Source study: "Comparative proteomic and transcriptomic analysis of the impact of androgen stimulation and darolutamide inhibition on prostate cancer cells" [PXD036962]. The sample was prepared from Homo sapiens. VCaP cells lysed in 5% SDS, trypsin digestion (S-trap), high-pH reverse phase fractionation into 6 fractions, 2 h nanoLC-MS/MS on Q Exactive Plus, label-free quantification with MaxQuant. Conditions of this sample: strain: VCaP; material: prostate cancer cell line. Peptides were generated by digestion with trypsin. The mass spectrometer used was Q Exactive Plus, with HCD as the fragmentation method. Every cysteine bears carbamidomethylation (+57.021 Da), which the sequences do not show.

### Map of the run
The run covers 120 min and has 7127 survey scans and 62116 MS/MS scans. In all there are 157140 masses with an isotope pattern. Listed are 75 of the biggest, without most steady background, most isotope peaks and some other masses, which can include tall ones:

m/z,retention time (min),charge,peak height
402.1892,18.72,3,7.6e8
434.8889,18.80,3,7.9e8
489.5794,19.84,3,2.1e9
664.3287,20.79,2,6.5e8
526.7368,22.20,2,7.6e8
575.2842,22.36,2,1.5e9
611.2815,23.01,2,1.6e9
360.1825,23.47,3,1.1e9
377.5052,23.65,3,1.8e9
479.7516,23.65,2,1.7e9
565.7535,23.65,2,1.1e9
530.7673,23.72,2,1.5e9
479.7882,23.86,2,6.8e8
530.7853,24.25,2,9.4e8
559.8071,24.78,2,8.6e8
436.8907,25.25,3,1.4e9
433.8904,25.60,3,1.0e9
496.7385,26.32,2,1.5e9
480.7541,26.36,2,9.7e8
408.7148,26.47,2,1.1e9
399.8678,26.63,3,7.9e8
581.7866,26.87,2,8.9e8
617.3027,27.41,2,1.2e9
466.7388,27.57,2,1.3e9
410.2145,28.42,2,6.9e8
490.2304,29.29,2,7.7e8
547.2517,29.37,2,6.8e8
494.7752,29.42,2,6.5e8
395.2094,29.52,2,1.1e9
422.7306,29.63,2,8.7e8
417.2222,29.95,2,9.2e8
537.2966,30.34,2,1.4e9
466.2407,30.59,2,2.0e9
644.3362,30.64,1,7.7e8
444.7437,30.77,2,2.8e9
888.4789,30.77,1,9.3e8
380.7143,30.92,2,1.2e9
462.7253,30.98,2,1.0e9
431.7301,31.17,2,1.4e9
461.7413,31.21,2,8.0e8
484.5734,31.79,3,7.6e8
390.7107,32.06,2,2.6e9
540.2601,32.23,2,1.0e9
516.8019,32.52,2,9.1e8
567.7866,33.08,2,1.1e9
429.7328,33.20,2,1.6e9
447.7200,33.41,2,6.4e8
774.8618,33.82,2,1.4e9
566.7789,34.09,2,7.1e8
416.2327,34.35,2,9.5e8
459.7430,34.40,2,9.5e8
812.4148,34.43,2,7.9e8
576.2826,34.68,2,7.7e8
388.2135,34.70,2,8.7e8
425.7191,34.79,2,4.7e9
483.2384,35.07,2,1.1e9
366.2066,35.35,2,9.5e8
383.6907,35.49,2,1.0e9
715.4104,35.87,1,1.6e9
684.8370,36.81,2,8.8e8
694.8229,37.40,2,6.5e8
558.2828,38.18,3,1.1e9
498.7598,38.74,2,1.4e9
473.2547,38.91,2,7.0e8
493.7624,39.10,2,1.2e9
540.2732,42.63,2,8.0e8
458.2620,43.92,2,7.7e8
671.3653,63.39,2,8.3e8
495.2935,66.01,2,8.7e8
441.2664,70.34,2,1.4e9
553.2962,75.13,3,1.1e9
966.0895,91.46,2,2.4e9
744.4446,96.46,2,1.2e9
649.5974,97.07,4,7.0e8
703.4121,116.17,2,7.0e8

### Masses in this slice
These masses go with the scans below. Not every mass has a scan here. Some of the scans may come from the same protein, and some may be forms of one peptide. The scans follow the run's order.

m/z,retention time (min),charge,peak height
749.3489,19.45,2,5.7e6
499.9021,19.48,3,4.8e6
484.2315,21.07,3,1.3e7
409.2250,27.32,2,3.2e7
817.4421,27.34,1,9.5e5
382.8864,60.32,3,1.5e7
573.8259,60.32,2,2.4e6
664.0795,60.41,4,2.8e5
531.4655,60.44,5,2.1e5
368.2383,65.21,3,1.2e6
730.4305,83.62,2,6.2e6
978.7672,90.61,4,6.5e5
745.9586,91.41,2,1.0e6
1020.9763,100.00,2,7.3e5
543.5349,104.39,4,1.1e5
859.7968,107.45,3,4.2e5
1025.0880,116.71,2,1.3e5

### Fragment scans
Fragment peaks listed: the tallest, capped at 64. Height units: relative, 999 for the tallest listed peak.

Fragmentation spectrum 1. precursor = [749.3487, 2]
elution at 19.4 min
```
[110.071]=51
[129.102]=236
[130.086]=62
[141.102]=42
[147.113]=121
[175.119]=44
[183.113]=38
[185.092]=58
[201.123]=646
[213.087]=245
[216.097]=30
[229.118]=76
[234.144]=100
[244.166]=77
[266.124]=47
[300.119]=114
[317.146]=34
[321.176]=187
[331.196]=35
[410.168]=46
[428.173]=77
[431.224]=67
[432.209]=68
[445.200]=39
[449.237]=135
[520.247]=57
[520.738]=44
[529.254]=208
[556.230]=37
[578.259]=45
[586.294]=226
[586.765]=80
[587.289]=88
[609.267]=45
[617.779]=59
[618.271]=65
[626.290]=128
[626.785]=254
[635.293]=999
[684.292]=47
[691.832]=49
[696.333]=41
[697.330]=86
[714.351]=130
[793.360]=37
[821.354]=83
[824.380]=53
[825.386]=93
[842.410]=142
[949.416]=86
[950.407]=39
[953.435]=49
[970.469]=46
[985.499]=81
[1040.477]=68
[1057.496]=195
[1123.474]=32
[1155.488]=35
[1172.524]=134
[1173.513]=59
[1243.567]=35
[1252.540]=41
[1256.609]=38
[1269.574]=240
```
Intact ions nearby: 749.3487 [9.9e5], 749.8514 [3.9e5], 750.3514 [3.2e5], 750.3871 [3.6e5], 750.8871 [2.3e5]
Matched peaks: 147.11 is y1 +K, 234.14 is y2 +S, 321.18 is y3 +S, 449.24 is y4 +Q, 586.29 is y5 +H, 714.35 is y6 +Q, 842.41 is y7 +Q, 970.47 is y8 +Q, 1057.50 is y9 +S, 529.25 is y9++, 1172.52 is y10 +D, 586.77 is y10++, 1269.57 is y11 +P, 635.29 is y11++, 691.83 is y12++ +L, 229.12 is b2 +DL, 129.10 is y1-H2O, 130.09 is y1-NH3, 431.22 is y4-H2O, 432.21 is y4-NH3, 697.33 is y6-NH3, 825.39 is y7-NH3, 953.44 is y8-NH3, 1040.48 is y9-NH3, 520.25 is y9-H2O++, 520.74 is y9-NH3++, 578.26 is y10-NH3++, 626.29 is y11-H2O++, 626.79 is y11-NH3++, 201.12 is a2, 185.09 is internal-PD-CO, 213.09 is internal-PD, 216.10 is internal-SQ, 266.12 is internal-QH, 300.12 is internal-PDS, 684.29 is internal-PDSQQQ, 110.07 is Imm-H
Peptide call: DLPDSQQQHQSSK (near certain, 99%)
Source protein: Bromodomain-containing protein 2 (BRD2, P25440)

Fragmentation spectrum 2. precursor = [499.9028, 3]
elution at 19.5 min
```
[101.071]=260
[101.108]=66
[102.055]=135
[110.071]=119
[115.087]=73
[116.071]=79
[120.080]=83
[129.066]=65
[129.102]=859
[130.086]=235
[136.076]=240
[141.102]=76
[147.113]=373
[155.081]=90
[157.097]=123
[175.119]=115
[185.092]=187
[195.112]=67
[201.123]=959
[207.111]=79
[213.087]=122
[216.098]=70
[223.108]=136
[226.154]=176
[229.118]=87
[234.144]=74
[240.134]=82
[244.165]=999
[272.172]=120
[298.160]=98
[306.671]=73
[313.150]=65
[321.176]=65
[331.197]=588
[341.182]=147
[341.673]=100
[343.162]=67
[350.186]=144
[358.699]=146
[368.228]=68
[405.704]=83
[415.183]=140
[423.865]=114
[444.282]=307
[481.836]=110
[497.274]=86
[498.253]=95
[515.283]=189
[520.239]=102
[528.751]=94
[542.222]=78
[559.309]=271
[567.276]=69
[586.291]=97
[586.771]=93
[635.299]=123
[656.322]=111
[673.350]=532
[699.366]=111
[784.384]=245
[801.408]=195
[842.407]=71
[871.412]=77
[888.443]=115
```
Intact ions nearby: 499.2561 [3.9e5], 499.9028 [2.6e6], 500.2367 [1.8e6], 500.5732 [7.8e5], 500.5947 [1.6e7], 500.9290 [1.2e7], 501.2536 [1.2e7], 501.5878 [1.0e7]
Same neutral mass as scan 1, at another charge and at about the same time. The peaks in common include scan 1's b2, y1, y2, y3, y5, y7, y10++ and y11++.
Matched peaks: 147.11 is y1 +K, 234.14 is y2 +S, 321.18 is y3 +S, 586.29 is y5 +HQ, 842.41 is y7 +QQ, 586.77 is y10++ +DSQ, 635.30 is y11++ +P, 423.87 is y11+++, 229.12 is b2 +DL, 129.10 is y1-H2O, 130.09 is y1-NH3, 201.12 is a2, 101.07 is Imm-Q, 101.11 is Imm-K, 110.07 is Imm-H
Peptide call: DLPDSQQQHQSSK (near certain, 99%)
Source protein: Bromodomain-containing protein 2 (BRD2, P25440)
Looks chimeric with: KKEEPSQNDISPK/3 at m/z 500.59, with 244.17 is y2, 331.20 is y3, 444.28 is y4, 515.28 is b4, 559.31 is y5, 673.35 is y6, 699.37 is b6, 801.41 is y7, 888.44 is y8

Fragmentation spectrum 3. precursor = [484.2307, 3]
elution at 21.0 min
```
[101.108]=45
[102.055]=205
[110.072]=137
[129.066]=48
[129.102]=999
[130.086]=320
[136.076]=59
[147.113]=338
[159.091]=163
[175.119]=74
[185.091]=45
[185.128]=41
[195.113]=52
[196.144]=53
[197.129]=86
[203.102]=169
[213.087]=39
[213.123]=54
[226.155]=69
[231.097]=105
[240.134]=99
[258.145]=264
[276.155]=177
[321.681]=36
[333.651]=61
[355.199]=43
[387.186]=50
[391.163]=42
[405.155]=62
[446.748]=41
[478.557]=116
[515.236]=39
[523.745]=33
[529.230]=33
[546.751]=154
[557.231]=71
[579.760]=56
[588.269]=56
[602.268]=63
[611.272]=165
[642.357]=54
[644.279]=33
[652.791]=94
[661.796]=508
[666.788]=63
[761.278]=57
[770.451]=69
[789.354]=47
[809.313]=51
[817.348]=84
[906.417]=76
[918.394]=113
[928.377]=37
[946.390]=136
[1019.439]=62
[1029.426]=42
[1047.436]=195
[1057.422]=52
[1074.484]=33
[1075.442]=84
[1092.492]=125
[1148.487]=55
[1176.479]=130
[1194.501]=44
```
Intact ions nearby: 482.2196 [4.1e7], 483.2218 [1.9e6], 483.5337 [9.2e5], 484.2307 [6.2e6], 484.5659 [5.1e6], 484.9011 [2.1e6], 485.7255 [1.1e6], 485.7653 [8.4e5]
Matched peaks: 147.11 is y1 +K, 276.16 is y2 +E, 203.10 is y3++ +E, 906.42 is y7, 1092.49 is y8 +W, 546.75 is y8++, 611.27 is y9++ +E, 661.80 is y10++ +T, 523.75 is b8++, 588.27 is b9++ +E, 652.79 is b10++ +E, 129.10 is y1-H2O, 130.09 is y1-NH3, 258.15 is y2-H2O, 387.19 is y3-H2O, 1074.48 is y8-H2O, 602.27 is y9-H2O++, 213.12 is b2-NH3, 515.24 is b8-NH3++, 579.76 is b9-NH3++, 644.28 is b10-NH3++, 101.11 is a1, 478.56 is p-NH3+++, 213.09 is internal-TE-H2O, 231.10 is internal-TE, 102.06 is Imm-E, 159.09 is Imm-W
Peptide call: KTEWSREEEEK (near certain, 99%)
Source protein: Cell division cycle 5-like protein (CDC5L, Q99459)

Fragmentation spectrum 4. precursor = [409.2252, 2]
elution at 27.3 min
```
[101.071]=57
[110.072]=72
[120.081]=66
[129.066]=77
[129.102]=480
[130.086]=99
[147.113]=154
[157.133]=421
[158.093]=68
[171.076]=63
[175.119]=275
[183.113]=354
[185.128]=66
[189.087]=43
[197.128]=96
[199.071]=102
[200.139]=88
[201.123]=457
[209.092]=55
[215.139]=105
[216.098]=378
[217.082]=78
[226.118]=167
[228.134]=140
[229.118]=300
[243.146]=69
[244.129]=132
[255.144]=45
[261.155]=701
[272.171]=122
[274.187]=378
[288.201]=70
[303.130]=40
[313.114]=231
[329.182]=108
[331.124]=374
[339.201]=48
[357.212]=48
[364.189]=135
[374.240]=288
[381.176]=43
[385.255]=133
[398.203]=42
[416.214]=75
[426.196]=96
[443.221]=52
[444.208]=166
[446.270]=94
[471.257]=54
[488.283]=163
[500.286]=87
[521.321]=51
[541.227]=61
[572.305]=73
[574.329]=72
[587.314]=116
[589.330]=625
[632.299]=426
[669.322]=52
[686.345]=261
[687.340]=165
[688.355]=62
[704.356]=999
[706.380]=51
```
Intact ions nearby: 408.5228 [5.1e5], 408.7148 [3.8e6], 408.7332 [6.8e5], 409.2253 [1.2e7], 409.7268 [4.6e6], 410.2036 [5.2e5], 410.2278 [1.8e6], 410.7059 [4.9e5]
Matched peaks: 147.11 is y1 +K, 261.16 is y2 +N, 374.24 is y3 +L, 488.28 is y4 +N, 589.33 is y5 +T, 704.36 is y6 +D, 229.12 is b2 +ID, 444.21 is b4 +TN, 129.10 is y1-H2O, 130.09 is y1-NH3, 243.15 is y2-H2O, 244.13 is y2-NH3, 357.21 is y3-NH3, 471.26 is y4-NH3, 572.31 is y5-NH3, 686.35 is y6-H2O, 426.20 is b4-H2O, 201.12 is a2, 416.21 is a4, 189.09 is internal-DT-CO, 199.07 is internal-DT-H2O, 200.14 is internal-NL-CO, 216.10 is internal-TN, 217.08 is internal-DT, 228.13 is internal-NL, 313.11 is internal-DTN-H2O, 329.18 is internal-TNL, 331.12 is internal-DTN, 443.22 is internal-TNLN
Peptide call: IDTNLNK (near certain, 99%)
Source protein: Succinate dehydrogenase [ubiquinone] iron-sulfur subunit, mitochondrial (SDHB, P21912)

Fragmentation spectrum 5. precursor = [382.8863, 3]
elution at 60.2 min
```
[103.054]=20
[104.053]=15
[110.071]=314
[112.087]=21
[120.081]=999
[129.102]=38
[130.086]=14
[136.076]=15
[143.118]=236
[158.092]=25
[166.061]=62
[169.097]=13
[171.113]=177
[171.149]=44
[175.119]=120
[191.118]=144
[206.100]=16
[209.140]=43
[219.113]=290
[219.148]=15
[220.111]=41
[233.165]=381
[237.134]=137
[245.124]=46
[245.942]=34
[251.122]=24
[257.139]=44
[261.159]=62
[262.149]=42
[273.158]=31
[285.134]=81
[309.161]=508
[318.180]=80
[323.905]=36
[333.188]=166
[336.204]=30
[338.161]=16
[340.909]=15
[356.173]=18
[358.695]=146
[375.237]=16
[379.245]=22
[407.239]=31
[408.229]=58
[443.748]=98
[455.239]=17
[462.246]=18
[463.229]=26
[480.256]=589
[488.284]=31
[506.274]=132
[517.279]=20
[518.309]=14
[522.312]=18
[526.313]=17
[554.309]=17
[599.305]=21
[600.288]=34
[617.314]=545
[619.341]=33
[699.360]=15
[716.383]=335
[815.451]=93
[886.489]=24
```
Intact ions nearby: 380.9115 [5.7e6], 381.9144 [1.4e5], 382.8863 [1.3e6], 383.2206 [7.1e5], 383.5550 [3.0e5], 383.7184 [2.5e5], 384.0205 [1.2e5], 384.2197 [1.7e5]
Matched peaks: 175.12 is y1 +R, 262.15 is y2 +S, 333.19 is y3 +A, 480.26 is y4 +F, 617.31 is y5 +H, 309.16 is y5++, 716.38 is y6 +V, 358.70 is y6++, 815.45 is y7 +V, 408.23 is y7++, 886.49 is y8 +A, 443.75 is y8++, 517.28 is y9++ +F, 261.16 is b2 +LF, 158.09 is y1-NH3, 245.12 is y2-NH3, 462.25 is y4-H2O, 463.23 is y4-NH3, 599.31 is y5-H2O, 600.29 is y5-NH3, 699.36 is y6-NH3, 233.17 is a2, 143.12 is internal-AV-CO, 171.11 is internal-AV, 191.12 is internal-FA-CO, 209.14 is internal-VH-CO, 219.11 is internal-FA, 237.13 is internal-VH, 257.14 is internal-HF-CO, 285.13 is internal-HF, 318.18 is internal-FAV, 336.20 is internal-VVH, 356.17 is internal-HFA, 407.24 is internal-AVVH, 455.24 is internal-VHFA, 110.07 is Imm-H, 112.09 is Imm-R-NH3, 120.08 is Imm-F
Peptide call: LFAVVHFASR (near certain, 99%)
Source protein: Large ribosomal subunit protein bL21m (MRPL21, Q7Z2W9)

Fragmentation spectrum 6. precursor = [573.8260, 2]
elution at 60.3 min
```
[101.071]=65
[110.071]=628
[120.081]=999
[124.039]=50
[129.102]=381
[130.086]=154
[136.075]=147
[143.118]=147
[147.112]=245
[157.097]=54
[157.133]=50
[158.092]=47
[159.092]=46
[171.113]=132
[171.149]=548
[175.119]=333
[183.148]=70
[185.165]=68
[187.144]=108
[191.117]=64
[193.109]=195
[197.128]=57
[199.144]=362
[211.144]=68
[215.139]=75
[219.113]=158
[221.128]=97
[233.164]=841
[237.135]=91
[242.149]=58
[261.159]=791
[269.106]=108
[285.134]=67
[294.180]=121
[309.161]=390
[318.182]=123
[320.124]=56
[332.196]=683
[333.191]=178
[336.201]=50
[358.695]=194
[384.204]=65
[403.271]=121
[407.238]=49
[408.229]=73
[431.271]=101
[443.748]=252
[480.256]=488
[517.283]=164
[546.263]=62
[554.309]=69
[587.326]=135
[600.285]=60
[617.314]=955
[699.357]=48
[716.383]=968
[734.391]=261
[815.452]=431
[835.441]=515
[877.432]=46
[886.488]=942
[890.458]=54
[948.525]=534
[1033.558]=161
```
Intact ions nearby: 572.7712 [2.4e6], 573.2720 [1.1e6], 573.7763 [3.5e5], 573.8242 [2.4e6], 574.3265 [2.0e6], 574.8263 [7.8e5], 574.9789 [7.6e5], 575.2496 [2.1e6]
Same neutral mass as scan 5, at another charge and at about the same time. The peaks in common include scan 5's y5++, y6, y6++, y7, y7++, y8, y8++ and y9++.
Matched peaks: 175.12 is y1 +R, 333.19 is y3 +AS, 480.26 is y4 +F, 617.31 is y5 +H, 309.16 is y5++, 716.38 is y6 +V, 358.70 is y6++, 815.45 is y7 +V, 408.23 is y7++, 886.49 is y8 +A, 443.75 is y8++, 1033.56 is y9 +F, 517.28 is y9++, 261.16 is b2 +LF, 332.20 is b3 +A, 158.09 is y1-NH3, 600.29 is y5-NH3, 699.36 is y6-NH3, 233.16 is a2, 143.12 is internal-AV-CO, 171.11 is internal-AV, 191.12 is internal-FA-CO, 219.11 is internal-FA, 237.14 is internal-VH, 285.13 is internal-HF, 318.18 is internal-FAV, 336.20 is internal-VVH, 384.20 is internal-VHF, 407.24 is internal-AVVH, 110.07 is Imm-H, 120.08 is Imm-F
Peptide call: LFAVVHFASR (near certain, 99%)
Source protein: Large ribosomal subunit protein bL21m (MRPL21, Q7Z2W9)
Looks chimeric with: VVITFNQGLR/2 at m/z 573.84, with 199.14 is b2, 587.33 is y5, 734.39 is y6, 835.44 is y7, 948.53 is y8

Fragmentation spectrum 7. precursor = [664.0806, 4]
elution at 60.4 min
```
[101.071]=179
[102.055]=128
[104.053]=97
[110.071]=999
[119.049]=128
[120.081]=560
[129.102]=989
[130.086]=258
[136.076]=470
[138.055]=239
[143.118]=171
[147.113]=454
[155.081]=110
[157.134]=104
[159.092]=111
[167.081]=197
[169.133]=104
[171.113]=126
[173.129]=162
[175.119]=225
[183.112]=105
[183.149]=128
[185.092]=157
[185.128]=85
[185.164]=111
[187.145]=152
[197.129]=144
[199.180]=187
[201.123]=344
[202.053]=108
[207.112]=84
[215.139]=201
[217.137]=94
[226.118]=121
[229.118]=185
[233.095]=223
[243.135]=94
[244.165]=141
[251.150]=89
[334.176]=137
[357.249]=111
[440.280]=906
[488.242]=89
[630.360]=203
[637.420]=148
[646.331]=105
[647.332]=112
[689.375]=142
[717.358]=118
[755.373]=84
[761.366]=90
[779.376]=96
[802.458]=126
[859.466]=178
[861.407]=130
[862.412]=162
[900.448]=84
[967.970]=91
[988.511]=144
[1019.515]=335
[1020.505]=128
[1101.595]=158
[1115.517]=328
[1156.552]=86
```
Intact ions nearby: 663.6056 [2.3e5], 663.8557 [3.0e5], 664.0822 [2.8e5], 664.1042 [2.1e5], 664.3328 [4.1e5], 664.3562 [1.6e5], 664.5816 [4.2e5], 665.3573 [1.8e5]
Matched peaks: 147.11 is y1 +K, 630.36 is y6, 1019.52 is y9 +PYE, 1156.55 is y10 +H, 647.33 is y11++ +H, 967.97 is y16++, 129.10 is y1-H2O, 130.09 is y1-NH3, 102.06 is a1, 233.10 is a2, 104.05 is Imm-M, 110.07 is Imm-H, 136.08 is Imm-Y
Peptide call: EMITMLHYDLLHHPYEPSGNKK (very likely, 85%)
Source protein: Cell division cycle 5-like protein (CDC5L, Q99459)

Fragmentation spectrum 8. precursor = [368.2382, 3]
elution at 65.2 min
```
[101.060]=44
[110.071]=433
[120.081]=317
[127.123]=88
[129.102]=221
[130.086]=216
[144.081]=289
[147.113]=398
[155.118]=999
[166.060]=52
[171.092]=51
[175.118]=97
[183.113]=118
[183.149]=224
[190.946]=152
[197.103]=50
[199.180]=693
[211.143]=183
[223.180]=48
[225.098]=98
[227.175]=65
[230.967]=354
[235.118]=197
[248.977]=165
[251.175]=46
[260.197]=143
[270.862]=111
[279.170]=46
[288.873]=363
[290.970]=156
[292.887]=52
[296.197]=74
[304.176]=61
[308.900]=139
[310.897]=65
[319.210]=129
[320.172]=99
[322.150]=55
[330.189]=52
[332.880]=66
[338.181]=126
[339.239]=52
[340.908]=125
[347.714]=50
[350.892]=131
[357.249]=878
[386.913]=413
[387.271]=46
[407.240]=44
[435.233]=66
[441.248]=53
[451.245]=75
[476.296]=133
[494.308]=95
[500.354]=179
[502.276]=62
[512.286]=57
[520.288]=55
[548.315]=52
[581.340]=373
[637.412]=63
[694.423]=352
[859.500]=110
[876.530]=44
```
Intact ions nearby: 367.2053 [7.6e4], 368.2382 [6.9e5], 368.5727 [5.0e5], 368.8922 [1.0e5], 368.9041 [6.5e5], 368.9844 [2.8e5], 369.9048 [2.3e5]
Matched peaks: none
Peptide call: not identified

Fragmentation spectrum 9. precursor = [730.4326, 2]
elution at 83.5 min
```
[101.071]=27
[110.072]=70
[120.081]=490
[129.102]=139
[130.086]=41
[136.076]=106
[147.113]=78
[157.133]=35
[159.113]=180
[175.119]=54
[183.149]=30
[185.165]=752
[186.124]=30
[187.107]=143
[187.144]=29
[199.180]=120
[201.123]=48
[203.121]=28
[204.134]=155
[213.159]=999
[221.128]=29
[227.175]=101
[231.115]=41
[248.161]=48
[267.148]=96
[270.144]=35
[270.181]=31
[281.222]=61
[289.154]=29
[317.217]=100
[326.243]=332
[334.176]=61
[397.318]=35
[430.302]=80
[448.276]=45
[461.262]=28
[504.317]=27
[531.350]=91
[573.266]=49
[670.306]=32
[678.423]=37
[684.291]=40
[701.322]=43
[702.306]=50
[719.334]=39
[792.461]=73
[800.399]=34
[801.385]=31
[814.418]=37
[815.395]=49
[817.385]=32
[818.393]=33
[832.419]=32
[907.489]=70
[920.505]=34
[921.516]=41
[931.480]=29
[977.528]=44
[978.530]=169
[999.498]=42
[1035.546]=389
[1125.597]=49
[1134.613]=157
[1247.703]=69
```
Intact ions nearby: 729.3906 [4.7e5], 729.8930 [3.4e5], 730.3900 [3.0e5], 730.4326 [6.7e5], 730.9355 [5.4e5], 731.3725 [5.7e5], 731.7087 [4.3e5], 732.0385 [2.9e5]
Matched peaks: 147.11 is y1 +K, 204.13 is y2 +G, 317.22 is y3 +L, 430.30 is y4 +L, 531.35 is y5 +T, 678.42 is y6 +F, 792.46 is y7 +N, 907.49 is y8 +D, 978.53 is y9 +A, 1035.55 is y10 +G, 1134.61 is y11 +V, 1247.70 is y12 +L, 213.16 is b2 +VL, 326.24 is b3 +L, 129.10 is y1-H2O, 130.09 is y1-NH3, 186.12 is y2-H2O, 187.11 is y2-NH3, 185.17 is a2, 199.18 is internal-LL-CO, 227.18 is internal-LL, 270.18 is internal-LVG, 120.08 is Imm-F
Peptide call: VLLVGADNFTLLGK (near certain, 99%)
Source protein: Large ribosomal subunit protein bL21m (MRPL21, Q7Z2W9)

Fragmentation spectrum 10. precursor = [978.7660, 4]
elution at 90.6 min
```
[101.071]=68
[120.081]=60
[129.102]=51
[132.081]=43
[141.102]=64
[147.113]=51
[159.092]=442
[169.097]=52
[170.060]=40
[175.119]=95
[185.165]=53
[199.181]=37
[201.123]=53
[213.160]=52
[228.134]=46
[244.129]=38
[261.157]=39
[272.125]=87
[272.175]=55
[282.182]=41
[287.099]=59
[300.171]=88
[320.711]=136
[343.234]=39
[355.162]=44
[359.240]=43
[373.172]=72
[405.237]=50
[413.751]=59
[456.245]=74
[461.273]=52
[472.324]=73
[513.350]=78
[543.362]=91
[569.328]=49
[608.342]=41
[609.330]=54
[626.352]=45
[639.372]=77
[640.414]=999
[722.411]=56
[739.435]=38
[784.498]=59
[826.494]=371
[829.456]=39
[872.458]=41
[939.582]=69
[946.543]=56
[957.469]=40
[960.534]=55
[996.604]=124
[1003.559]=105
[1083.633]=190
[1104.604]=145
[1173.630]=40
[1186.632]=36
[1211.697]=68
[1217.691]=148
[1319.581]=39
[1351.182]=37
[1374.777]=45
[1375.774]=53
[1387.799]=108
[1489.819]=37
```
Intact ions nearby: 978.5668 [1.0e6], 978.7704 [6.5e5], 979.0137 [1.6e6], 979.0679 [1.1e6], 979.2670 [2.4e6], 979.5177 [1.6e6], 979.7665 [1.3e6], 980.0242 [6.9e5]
Matched peaks: 175.12 is y1 +R, 359.24 is y3 +LA, 472.32 is y4 +L, 543.36 is y5 +A, 640.41 is y6 +P, 320.71 is y6++, 826.49 is y7 +W, 413.75 is y7++, 939.58 is y8 +L, 996.60 is y9 +G, 1083.63 is y10 +S, 1211.70 is y11 +Q, 272.13 is b3 +GDV, 373.17 is b4 +T, 1351.18 is b25++, 405.24 is y7-NH3++, 355.16 is b4-H2O, 244.13 is a3, 141.10 is internal-PA-CO, 169.10 is internal-PA, 185.17 is internal-LV-CO, 201.12 is internal-VT, 213.16 is internal-LV, 228.13 is internal-VQ, 272.18 is internal-LW-CO, 282.18 is internal-PAL, 300.17 is internal-LW, 101.07 is Imm-Q, 159.09 is Imm-W
Peptide call: GDVTDTEQLAQEM(+15.99)LIISHHPSLVAVQSGLWPALLAR (very likely, 90%)
Source protein: Stalled ribosome sensor GCN1 (GCN1, Q92616)

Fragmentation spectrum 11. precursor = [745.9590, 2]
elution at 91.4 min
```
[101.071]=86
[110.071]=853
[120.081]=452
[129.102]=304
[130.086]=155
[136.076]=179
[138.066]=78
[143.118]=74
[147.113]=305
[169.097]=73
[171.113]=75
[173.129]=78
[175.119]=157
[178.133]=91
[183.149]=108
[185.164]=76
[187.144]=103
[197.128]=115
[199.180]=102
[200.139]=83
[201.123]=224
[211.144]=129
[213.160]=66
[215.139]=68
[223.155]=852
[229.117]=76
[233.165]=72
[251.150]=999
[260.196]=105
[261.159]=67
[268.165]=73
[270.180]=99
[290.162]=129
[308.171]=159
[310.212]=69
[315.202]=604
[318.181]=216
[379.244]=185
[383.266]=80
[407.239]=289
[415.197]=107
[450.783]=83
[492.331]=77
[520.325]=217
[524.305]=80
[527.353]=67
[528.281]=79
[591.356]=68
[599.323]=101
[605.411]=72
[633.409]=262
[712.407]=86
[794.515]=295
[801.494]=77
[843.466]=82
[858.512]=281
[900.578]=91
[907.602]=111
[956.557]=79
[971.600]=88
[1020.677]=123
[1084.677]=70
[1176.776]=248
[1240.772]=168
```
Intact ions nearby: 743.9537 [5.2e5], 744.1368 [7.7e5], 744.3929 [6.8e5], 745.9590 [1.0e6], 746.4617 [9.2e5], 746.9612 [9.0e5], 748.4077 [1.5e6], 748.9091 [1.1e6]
Matched peaks: 147.11 is y1 +K, 260.20 is y2 +L, 591.36 is y5 +M(+15.99)LA, 858.51 is y8 +PAV, 971.60 is y9 +L, 1084.68 is y10 +I, 1240.77 is y12 +GV, 251.15 is b2 +HL, 308.17 is b3 +G, 407.24 is b4 +V, 520.33 is b5 +I, 633.41 is b6 +L, 801.49 is b8 +PA, 900.58 is b9 +V, 450.78 is b9++, 524.31 is b10++ +M(+15.99), 129.10 is y1-H2O, 130.09 is y1-NH3, 527.35 is y5-CH4SO, 794.52 is y8-CH4SO, 907.60 is y9-CH4SO, 1020.68 is y10-CH4SO, 1176.78 is y12-CH4SO, 290.16 is b3-H2O, 223.16 is a2, 379.24 is a4, 492.33 is a5, 605.41 is a6, 143.12 is internal-LG-CO, 169.10 is internal-PA, 171.11 is internal-LG, 183.15 is internal-LP-CO, 185.16 is internal-VI-CO, 211.14 is internal-LP, 213.16 is internal-VI, 268.17 is internal-PAV, 270.18 is internal-LGV, 383.27 is internal-LGVI, 528.28 is internal-PAVM(+15.99)L, 599.32 is internal-PAVM(+15.99)LA, 110.07 is Imm-H
Peptide call: HLGVILPAVM(+15.99)LALK (near certain, 99%)
Source protein: Stalled ribosome sensor GCN1 (GCN1, Q92616)

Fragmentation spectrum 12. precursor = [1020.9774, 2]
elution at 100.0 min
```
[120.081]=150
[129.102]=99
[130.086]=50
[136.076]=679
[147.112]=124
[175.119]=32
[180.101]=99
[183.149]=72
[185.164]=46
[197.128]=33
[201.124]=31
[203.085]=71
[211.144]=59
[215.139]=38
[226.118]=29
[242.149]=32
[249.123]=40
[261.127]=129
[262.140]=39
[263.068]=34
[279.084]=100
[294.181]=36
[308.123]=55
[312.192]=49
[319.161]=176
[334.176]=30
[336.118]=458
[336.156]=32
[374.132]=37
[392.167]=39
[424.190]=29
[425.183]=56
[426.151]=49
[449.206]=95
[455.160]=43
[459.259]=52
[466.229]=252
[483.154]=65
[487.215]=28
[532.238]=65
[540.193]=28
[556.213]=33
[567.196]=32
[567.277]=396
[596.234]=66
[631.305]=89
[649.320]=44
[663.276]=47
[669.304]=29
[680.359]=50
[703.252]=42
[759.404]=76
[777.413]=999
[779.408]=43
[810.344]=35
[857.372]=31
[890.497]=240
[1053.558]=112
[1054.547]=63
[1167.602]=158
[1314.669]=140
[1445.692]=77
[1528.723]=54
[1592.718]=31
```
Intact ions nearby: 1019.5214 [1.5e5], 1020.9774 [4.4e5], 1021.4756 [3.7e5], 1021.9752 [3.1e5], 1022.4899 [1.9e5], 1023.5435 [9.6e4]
Matched peaks: 147.11 is y1 +K, 262.14 is y2 +D, 319.16 is y3 +G, 466.23 is y4 +F, 567.28 is y5 +T, 680.36 is y6 +I, 777.41 is y7 +P, 890.50 is y8 +L, 1053.56 is y9 +Y, 1167.60 is y10 +N, 1314.67 is y11 +F, 336.12 is b3 +DGY, 449.21 is b4 +I, 596.23 is b5 +M(+15.99), 129.10 is y1-H2O, 130.09 is y1-NH3, 759.40 is y7-H2O, 649.32 is y11-NH3++, 532.24 is b5-CH4SO, 663.28 is b6-CH4SO, 810.34 is b7-CH4SO, 308.12 is a3, 183.15 is internal-LP-CO, 197.13 is internal-IT-H2O, 211.14 is internal-LP, 215.14 is internal-IT, 249.12 is internal-TF, 261.13 is internal-IM(+15.99), 279.08 is internal-M(+15.99)M, 294.18 is internal-PIT-H2O, 312.19 is internal-PIT, 334.18 is internal-GYI, 392.17 is internal-IM(+15.99)M, 424.19 is internal-YIM(+15.99), 425.18 is internal-FNY, 426.15 is internal-M(+15.99)MF, 459.26 is internal-PITF, 540.19 is internal-M(+15.99)MFN, 631.31 is internal-PITFGD, 120.08 is Imm-F, 136.08 is Imm-Y
Peptide call: DGYIM(+15.99)MFNYLPITFGDK (near certain, 98%)
Source protein: Stalled ribosome sensor GCN1 (GCN1, Q92616)

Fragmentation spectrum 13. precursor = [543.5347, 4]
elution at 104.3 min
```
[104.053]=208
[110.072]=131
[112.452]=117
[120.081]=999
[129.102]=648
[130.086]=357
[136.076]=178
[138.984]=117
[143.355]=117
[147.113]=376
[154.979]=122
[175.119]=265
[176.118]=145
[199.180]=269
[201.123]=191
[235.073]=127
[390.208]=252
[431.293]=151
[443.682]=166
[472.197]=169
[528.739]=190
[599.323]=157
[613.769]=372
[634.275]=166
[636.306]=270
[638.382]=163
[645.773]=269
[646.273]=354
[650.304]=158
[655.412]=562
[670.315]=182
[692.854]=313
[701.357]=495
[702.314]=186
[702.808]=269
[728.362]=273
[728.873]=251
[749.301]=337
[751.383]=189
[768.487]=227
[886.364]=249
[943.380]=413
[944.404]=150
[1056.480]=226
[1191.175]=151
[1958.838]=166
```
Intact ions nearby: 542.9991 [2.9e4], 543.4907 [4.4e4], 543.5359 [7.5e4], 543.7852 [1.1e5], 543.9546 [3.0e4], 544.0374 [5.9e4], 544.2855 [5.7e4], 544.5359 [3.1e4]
Matched peaks: 175.12 is y1 +R, 390.21 is y3 +NT, 634.28 is y5 +ED, 749.30 is y6 +D, 886.36 is y7 +H, 443.68 is y7++, 943.38 is y8 +G, 472.20 is y8++, 1056.48 is y9 +L, 528.74 is y9++, 645.77 is y11++ +SM(+15.99), 702.31 is y12++ +L, 655.41 is b6, 768.49 is b7 +L, 613.77 is y11-CH4SO++, 670.32 is y12-CH4SO++, 638.38 is b6-NH3, 104.05 is Imm-M, 110.07 is Imm-H, 646.27 is y11++ isotope
Peptide call: KNIVSLLLSM(+15.99)LGHDEDNTR (near certain, 99%)
Source protein: Stalled ribosome sensor GCN1 (GCN1, Q92616)

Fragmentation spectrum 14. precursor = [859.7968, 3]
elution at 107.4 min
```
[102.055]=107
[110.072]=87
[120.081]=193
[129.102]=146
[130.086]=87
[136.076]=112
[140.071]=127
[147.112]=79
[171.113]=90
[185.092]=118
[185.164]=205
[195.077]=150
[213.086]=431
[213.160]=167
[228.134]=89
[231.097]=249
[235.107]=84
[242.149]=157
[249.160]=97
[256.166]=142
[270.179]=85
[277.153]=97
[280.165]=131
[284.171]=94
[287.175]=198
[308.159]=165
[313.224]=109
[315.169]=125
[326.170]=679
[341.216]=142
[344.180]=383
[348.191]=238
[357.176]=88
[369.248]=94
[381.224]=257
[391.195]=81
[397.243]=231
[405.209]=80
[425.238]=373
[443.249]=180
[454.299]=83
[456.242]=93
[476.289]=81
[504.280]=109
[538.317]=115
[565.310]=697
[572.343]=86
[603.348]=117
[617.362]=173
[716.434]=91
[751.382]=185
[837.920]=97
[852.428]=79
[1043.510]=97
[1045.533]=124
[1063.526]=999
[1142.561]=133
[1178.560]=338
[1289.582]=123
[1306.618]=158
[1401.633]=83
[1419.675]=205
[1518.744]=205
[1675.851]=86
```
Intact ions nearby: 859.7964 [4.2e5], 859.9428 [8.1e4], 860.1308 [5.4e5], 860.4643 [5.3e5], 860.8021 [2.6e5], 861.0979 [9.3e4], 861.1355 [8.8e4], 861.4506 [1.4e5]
Matched peaks: 147.11 is y1 +K, 284.17 is y2 +H, 381.22 is y3 +P, 565.31 is y5 +PS, 751.38 is y6 +W, 852.43 is y7 +T, 1063.53 is y9 +PN, 1178.56 is y10 +D, 1306.62 is y11 +Q, 1419.68 is y12 +L, 1518.74 is y13 +V, 837.92 is y15++ +GV, 231.10 is b2 +ET, 344.18 is b3 +L, 443.25 is b4 +V, 129.10 is y1-H2O, 130.09 is y1-NH3, 1045.53 is y9-H2O, 1289.58 is y11-NH3, 213.09 is b2-H2O, 326.17 is b3-H2O, 425.24 is b4-H2O, 538.32 is b5-H2O, 102.06 is a1, 171.11 is internal-LG, 185.09 is internal-PS, 185.16 is internal-LV-CO, 213.16 is internal-LV, 235.11 is internal-YA, 242.15 is internal-LQ, 249.16 is internal-LY-CO, 256.17 is internal-GVV, 270.18 is internal-LGV, 277.15 is internal-LY, 341.22 is internal-VLQ, 348.19 is internal-LYA, 357.18 is internal-LQD, 369.25 is internal-LGVV, 405.21 is internal-YALG, 456.24 is internal-VLQD, 110.07 is Imm-H, 136.08 is Imm-Y
Peptide call: ETLVLYALGVVLQDPNTWPSPHK (near certain, 99%)
Source protein: Cytochrome P450 20A1 (CYP20A1, Q6UW02)

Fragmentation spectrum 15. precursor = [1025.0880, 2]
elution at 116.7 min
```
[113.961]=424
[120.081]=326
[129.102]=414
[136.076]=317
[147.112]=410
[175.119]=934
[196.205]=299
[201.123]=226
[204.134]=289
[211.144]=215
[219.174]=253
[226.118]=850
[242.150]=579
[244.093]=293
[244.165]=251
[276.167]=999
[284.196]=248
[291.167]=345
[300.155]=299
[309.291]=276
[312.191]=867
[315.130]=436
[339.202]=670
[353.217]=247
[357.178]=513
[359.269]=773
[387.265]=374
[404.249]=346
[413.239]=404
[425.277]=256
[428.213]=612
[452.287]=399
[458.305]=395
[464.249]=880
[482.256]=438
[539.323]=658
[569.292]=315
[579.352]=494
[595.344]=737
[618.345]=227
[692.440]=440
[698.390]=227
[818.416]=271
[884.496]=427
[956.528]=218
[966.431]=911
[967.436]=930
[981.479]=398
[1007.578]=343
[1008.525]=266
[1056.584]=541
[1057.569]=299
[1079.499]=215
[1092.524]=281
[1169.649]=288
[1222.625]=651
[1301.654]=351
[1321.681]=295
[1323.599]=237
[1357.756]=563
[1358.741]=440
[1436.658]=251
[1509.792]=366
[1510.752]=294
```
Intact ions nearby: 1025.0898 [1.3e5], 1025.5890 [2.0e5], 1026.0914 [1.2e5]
Matched peaks: 175.12 is y1 +R, 698.39 is y6, 884.50 is y8 +SV, 1056.58 is y10 +TA, 1169.65 is y11 +I, 1357.76 is y13 +ST, 579.35 is b5, 692.44 is b6 +I
Peptide call: (+27.99)-VLPQLISTITASVQNPALR (toss-up, 40%)
Source protein: Stalled ribosome sensor GCN1 (GCN1, Q92616), if the peptide is right

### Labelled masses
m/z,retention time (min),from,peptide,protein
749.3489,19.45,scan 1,DLPDSQQQHQSSK,BRD2
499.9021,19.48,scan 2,DLPDSQQQHQSSK,BRD2
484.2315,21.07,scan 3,KTEWSREEEEK,CDC5L
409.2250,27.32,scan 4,IDTNLNK,SDHB
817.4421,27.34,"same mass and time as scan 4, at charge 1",IDTNLNK,SDHB
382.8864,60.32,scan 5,LFAVVHFASR,MRPL21
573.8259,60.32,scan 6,LFAVVHFASR,MRPL21
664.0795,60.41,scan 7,EMITMLHYDLLHHPYEPSGNKK,CDC5L
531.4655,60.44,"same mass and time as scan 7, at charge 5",EMITMLHYDLLHHPYEPSGNKK,CDC5L
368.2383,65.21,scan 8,unknown,-
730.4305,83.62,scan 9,VLLVGADNFTLLGK,MRPL21
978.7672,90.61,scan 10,GDVTDTEQLAQEM(+15.99)LIISHHPSLVAVQSGLWPALLAR,GCN1
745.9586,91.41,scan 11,HLGVILPAVM(+15.99)LALK,GCN1
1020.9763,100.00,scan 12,DGYIM(+15.99)MFNYLPITFGDK,GCN1
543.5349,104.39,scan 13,KNIVSLLLSM(+15.99)LGHDEDNTR,GCN1
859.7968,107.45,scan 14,ETLVLYALGVVLQDPNTWPSPHK,CYP20A1
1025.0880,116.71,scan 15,(+27.99)-VLPQLISTITASVQNPALR (only a guess),"GCN1, if the peptide is right"

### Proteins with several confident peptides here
- Scans 3 and 7: 2 peptides of Cell division cycle 5-like protein (CDC5L, Q99459). These scans cover residues 60-70 and 578-599 of its 802 residues.
- Scans 5, 6 and 9: 2 peptides of Large ribosomal subunit protein bL21m (MRPL21, Q7Z2W9). These scans cover residues 95-104 and 133-146 of its 205 residues.
- Scans 10, 11, 12 and 13: 4 peptides of Stalled ribosome sensor GCN1 (GCN1, Q92616). These scans cover residues 658-693, 1754-1770, 2108-2121 and 2425-2443 of its 2671 residues. Scan 15 may belong here too.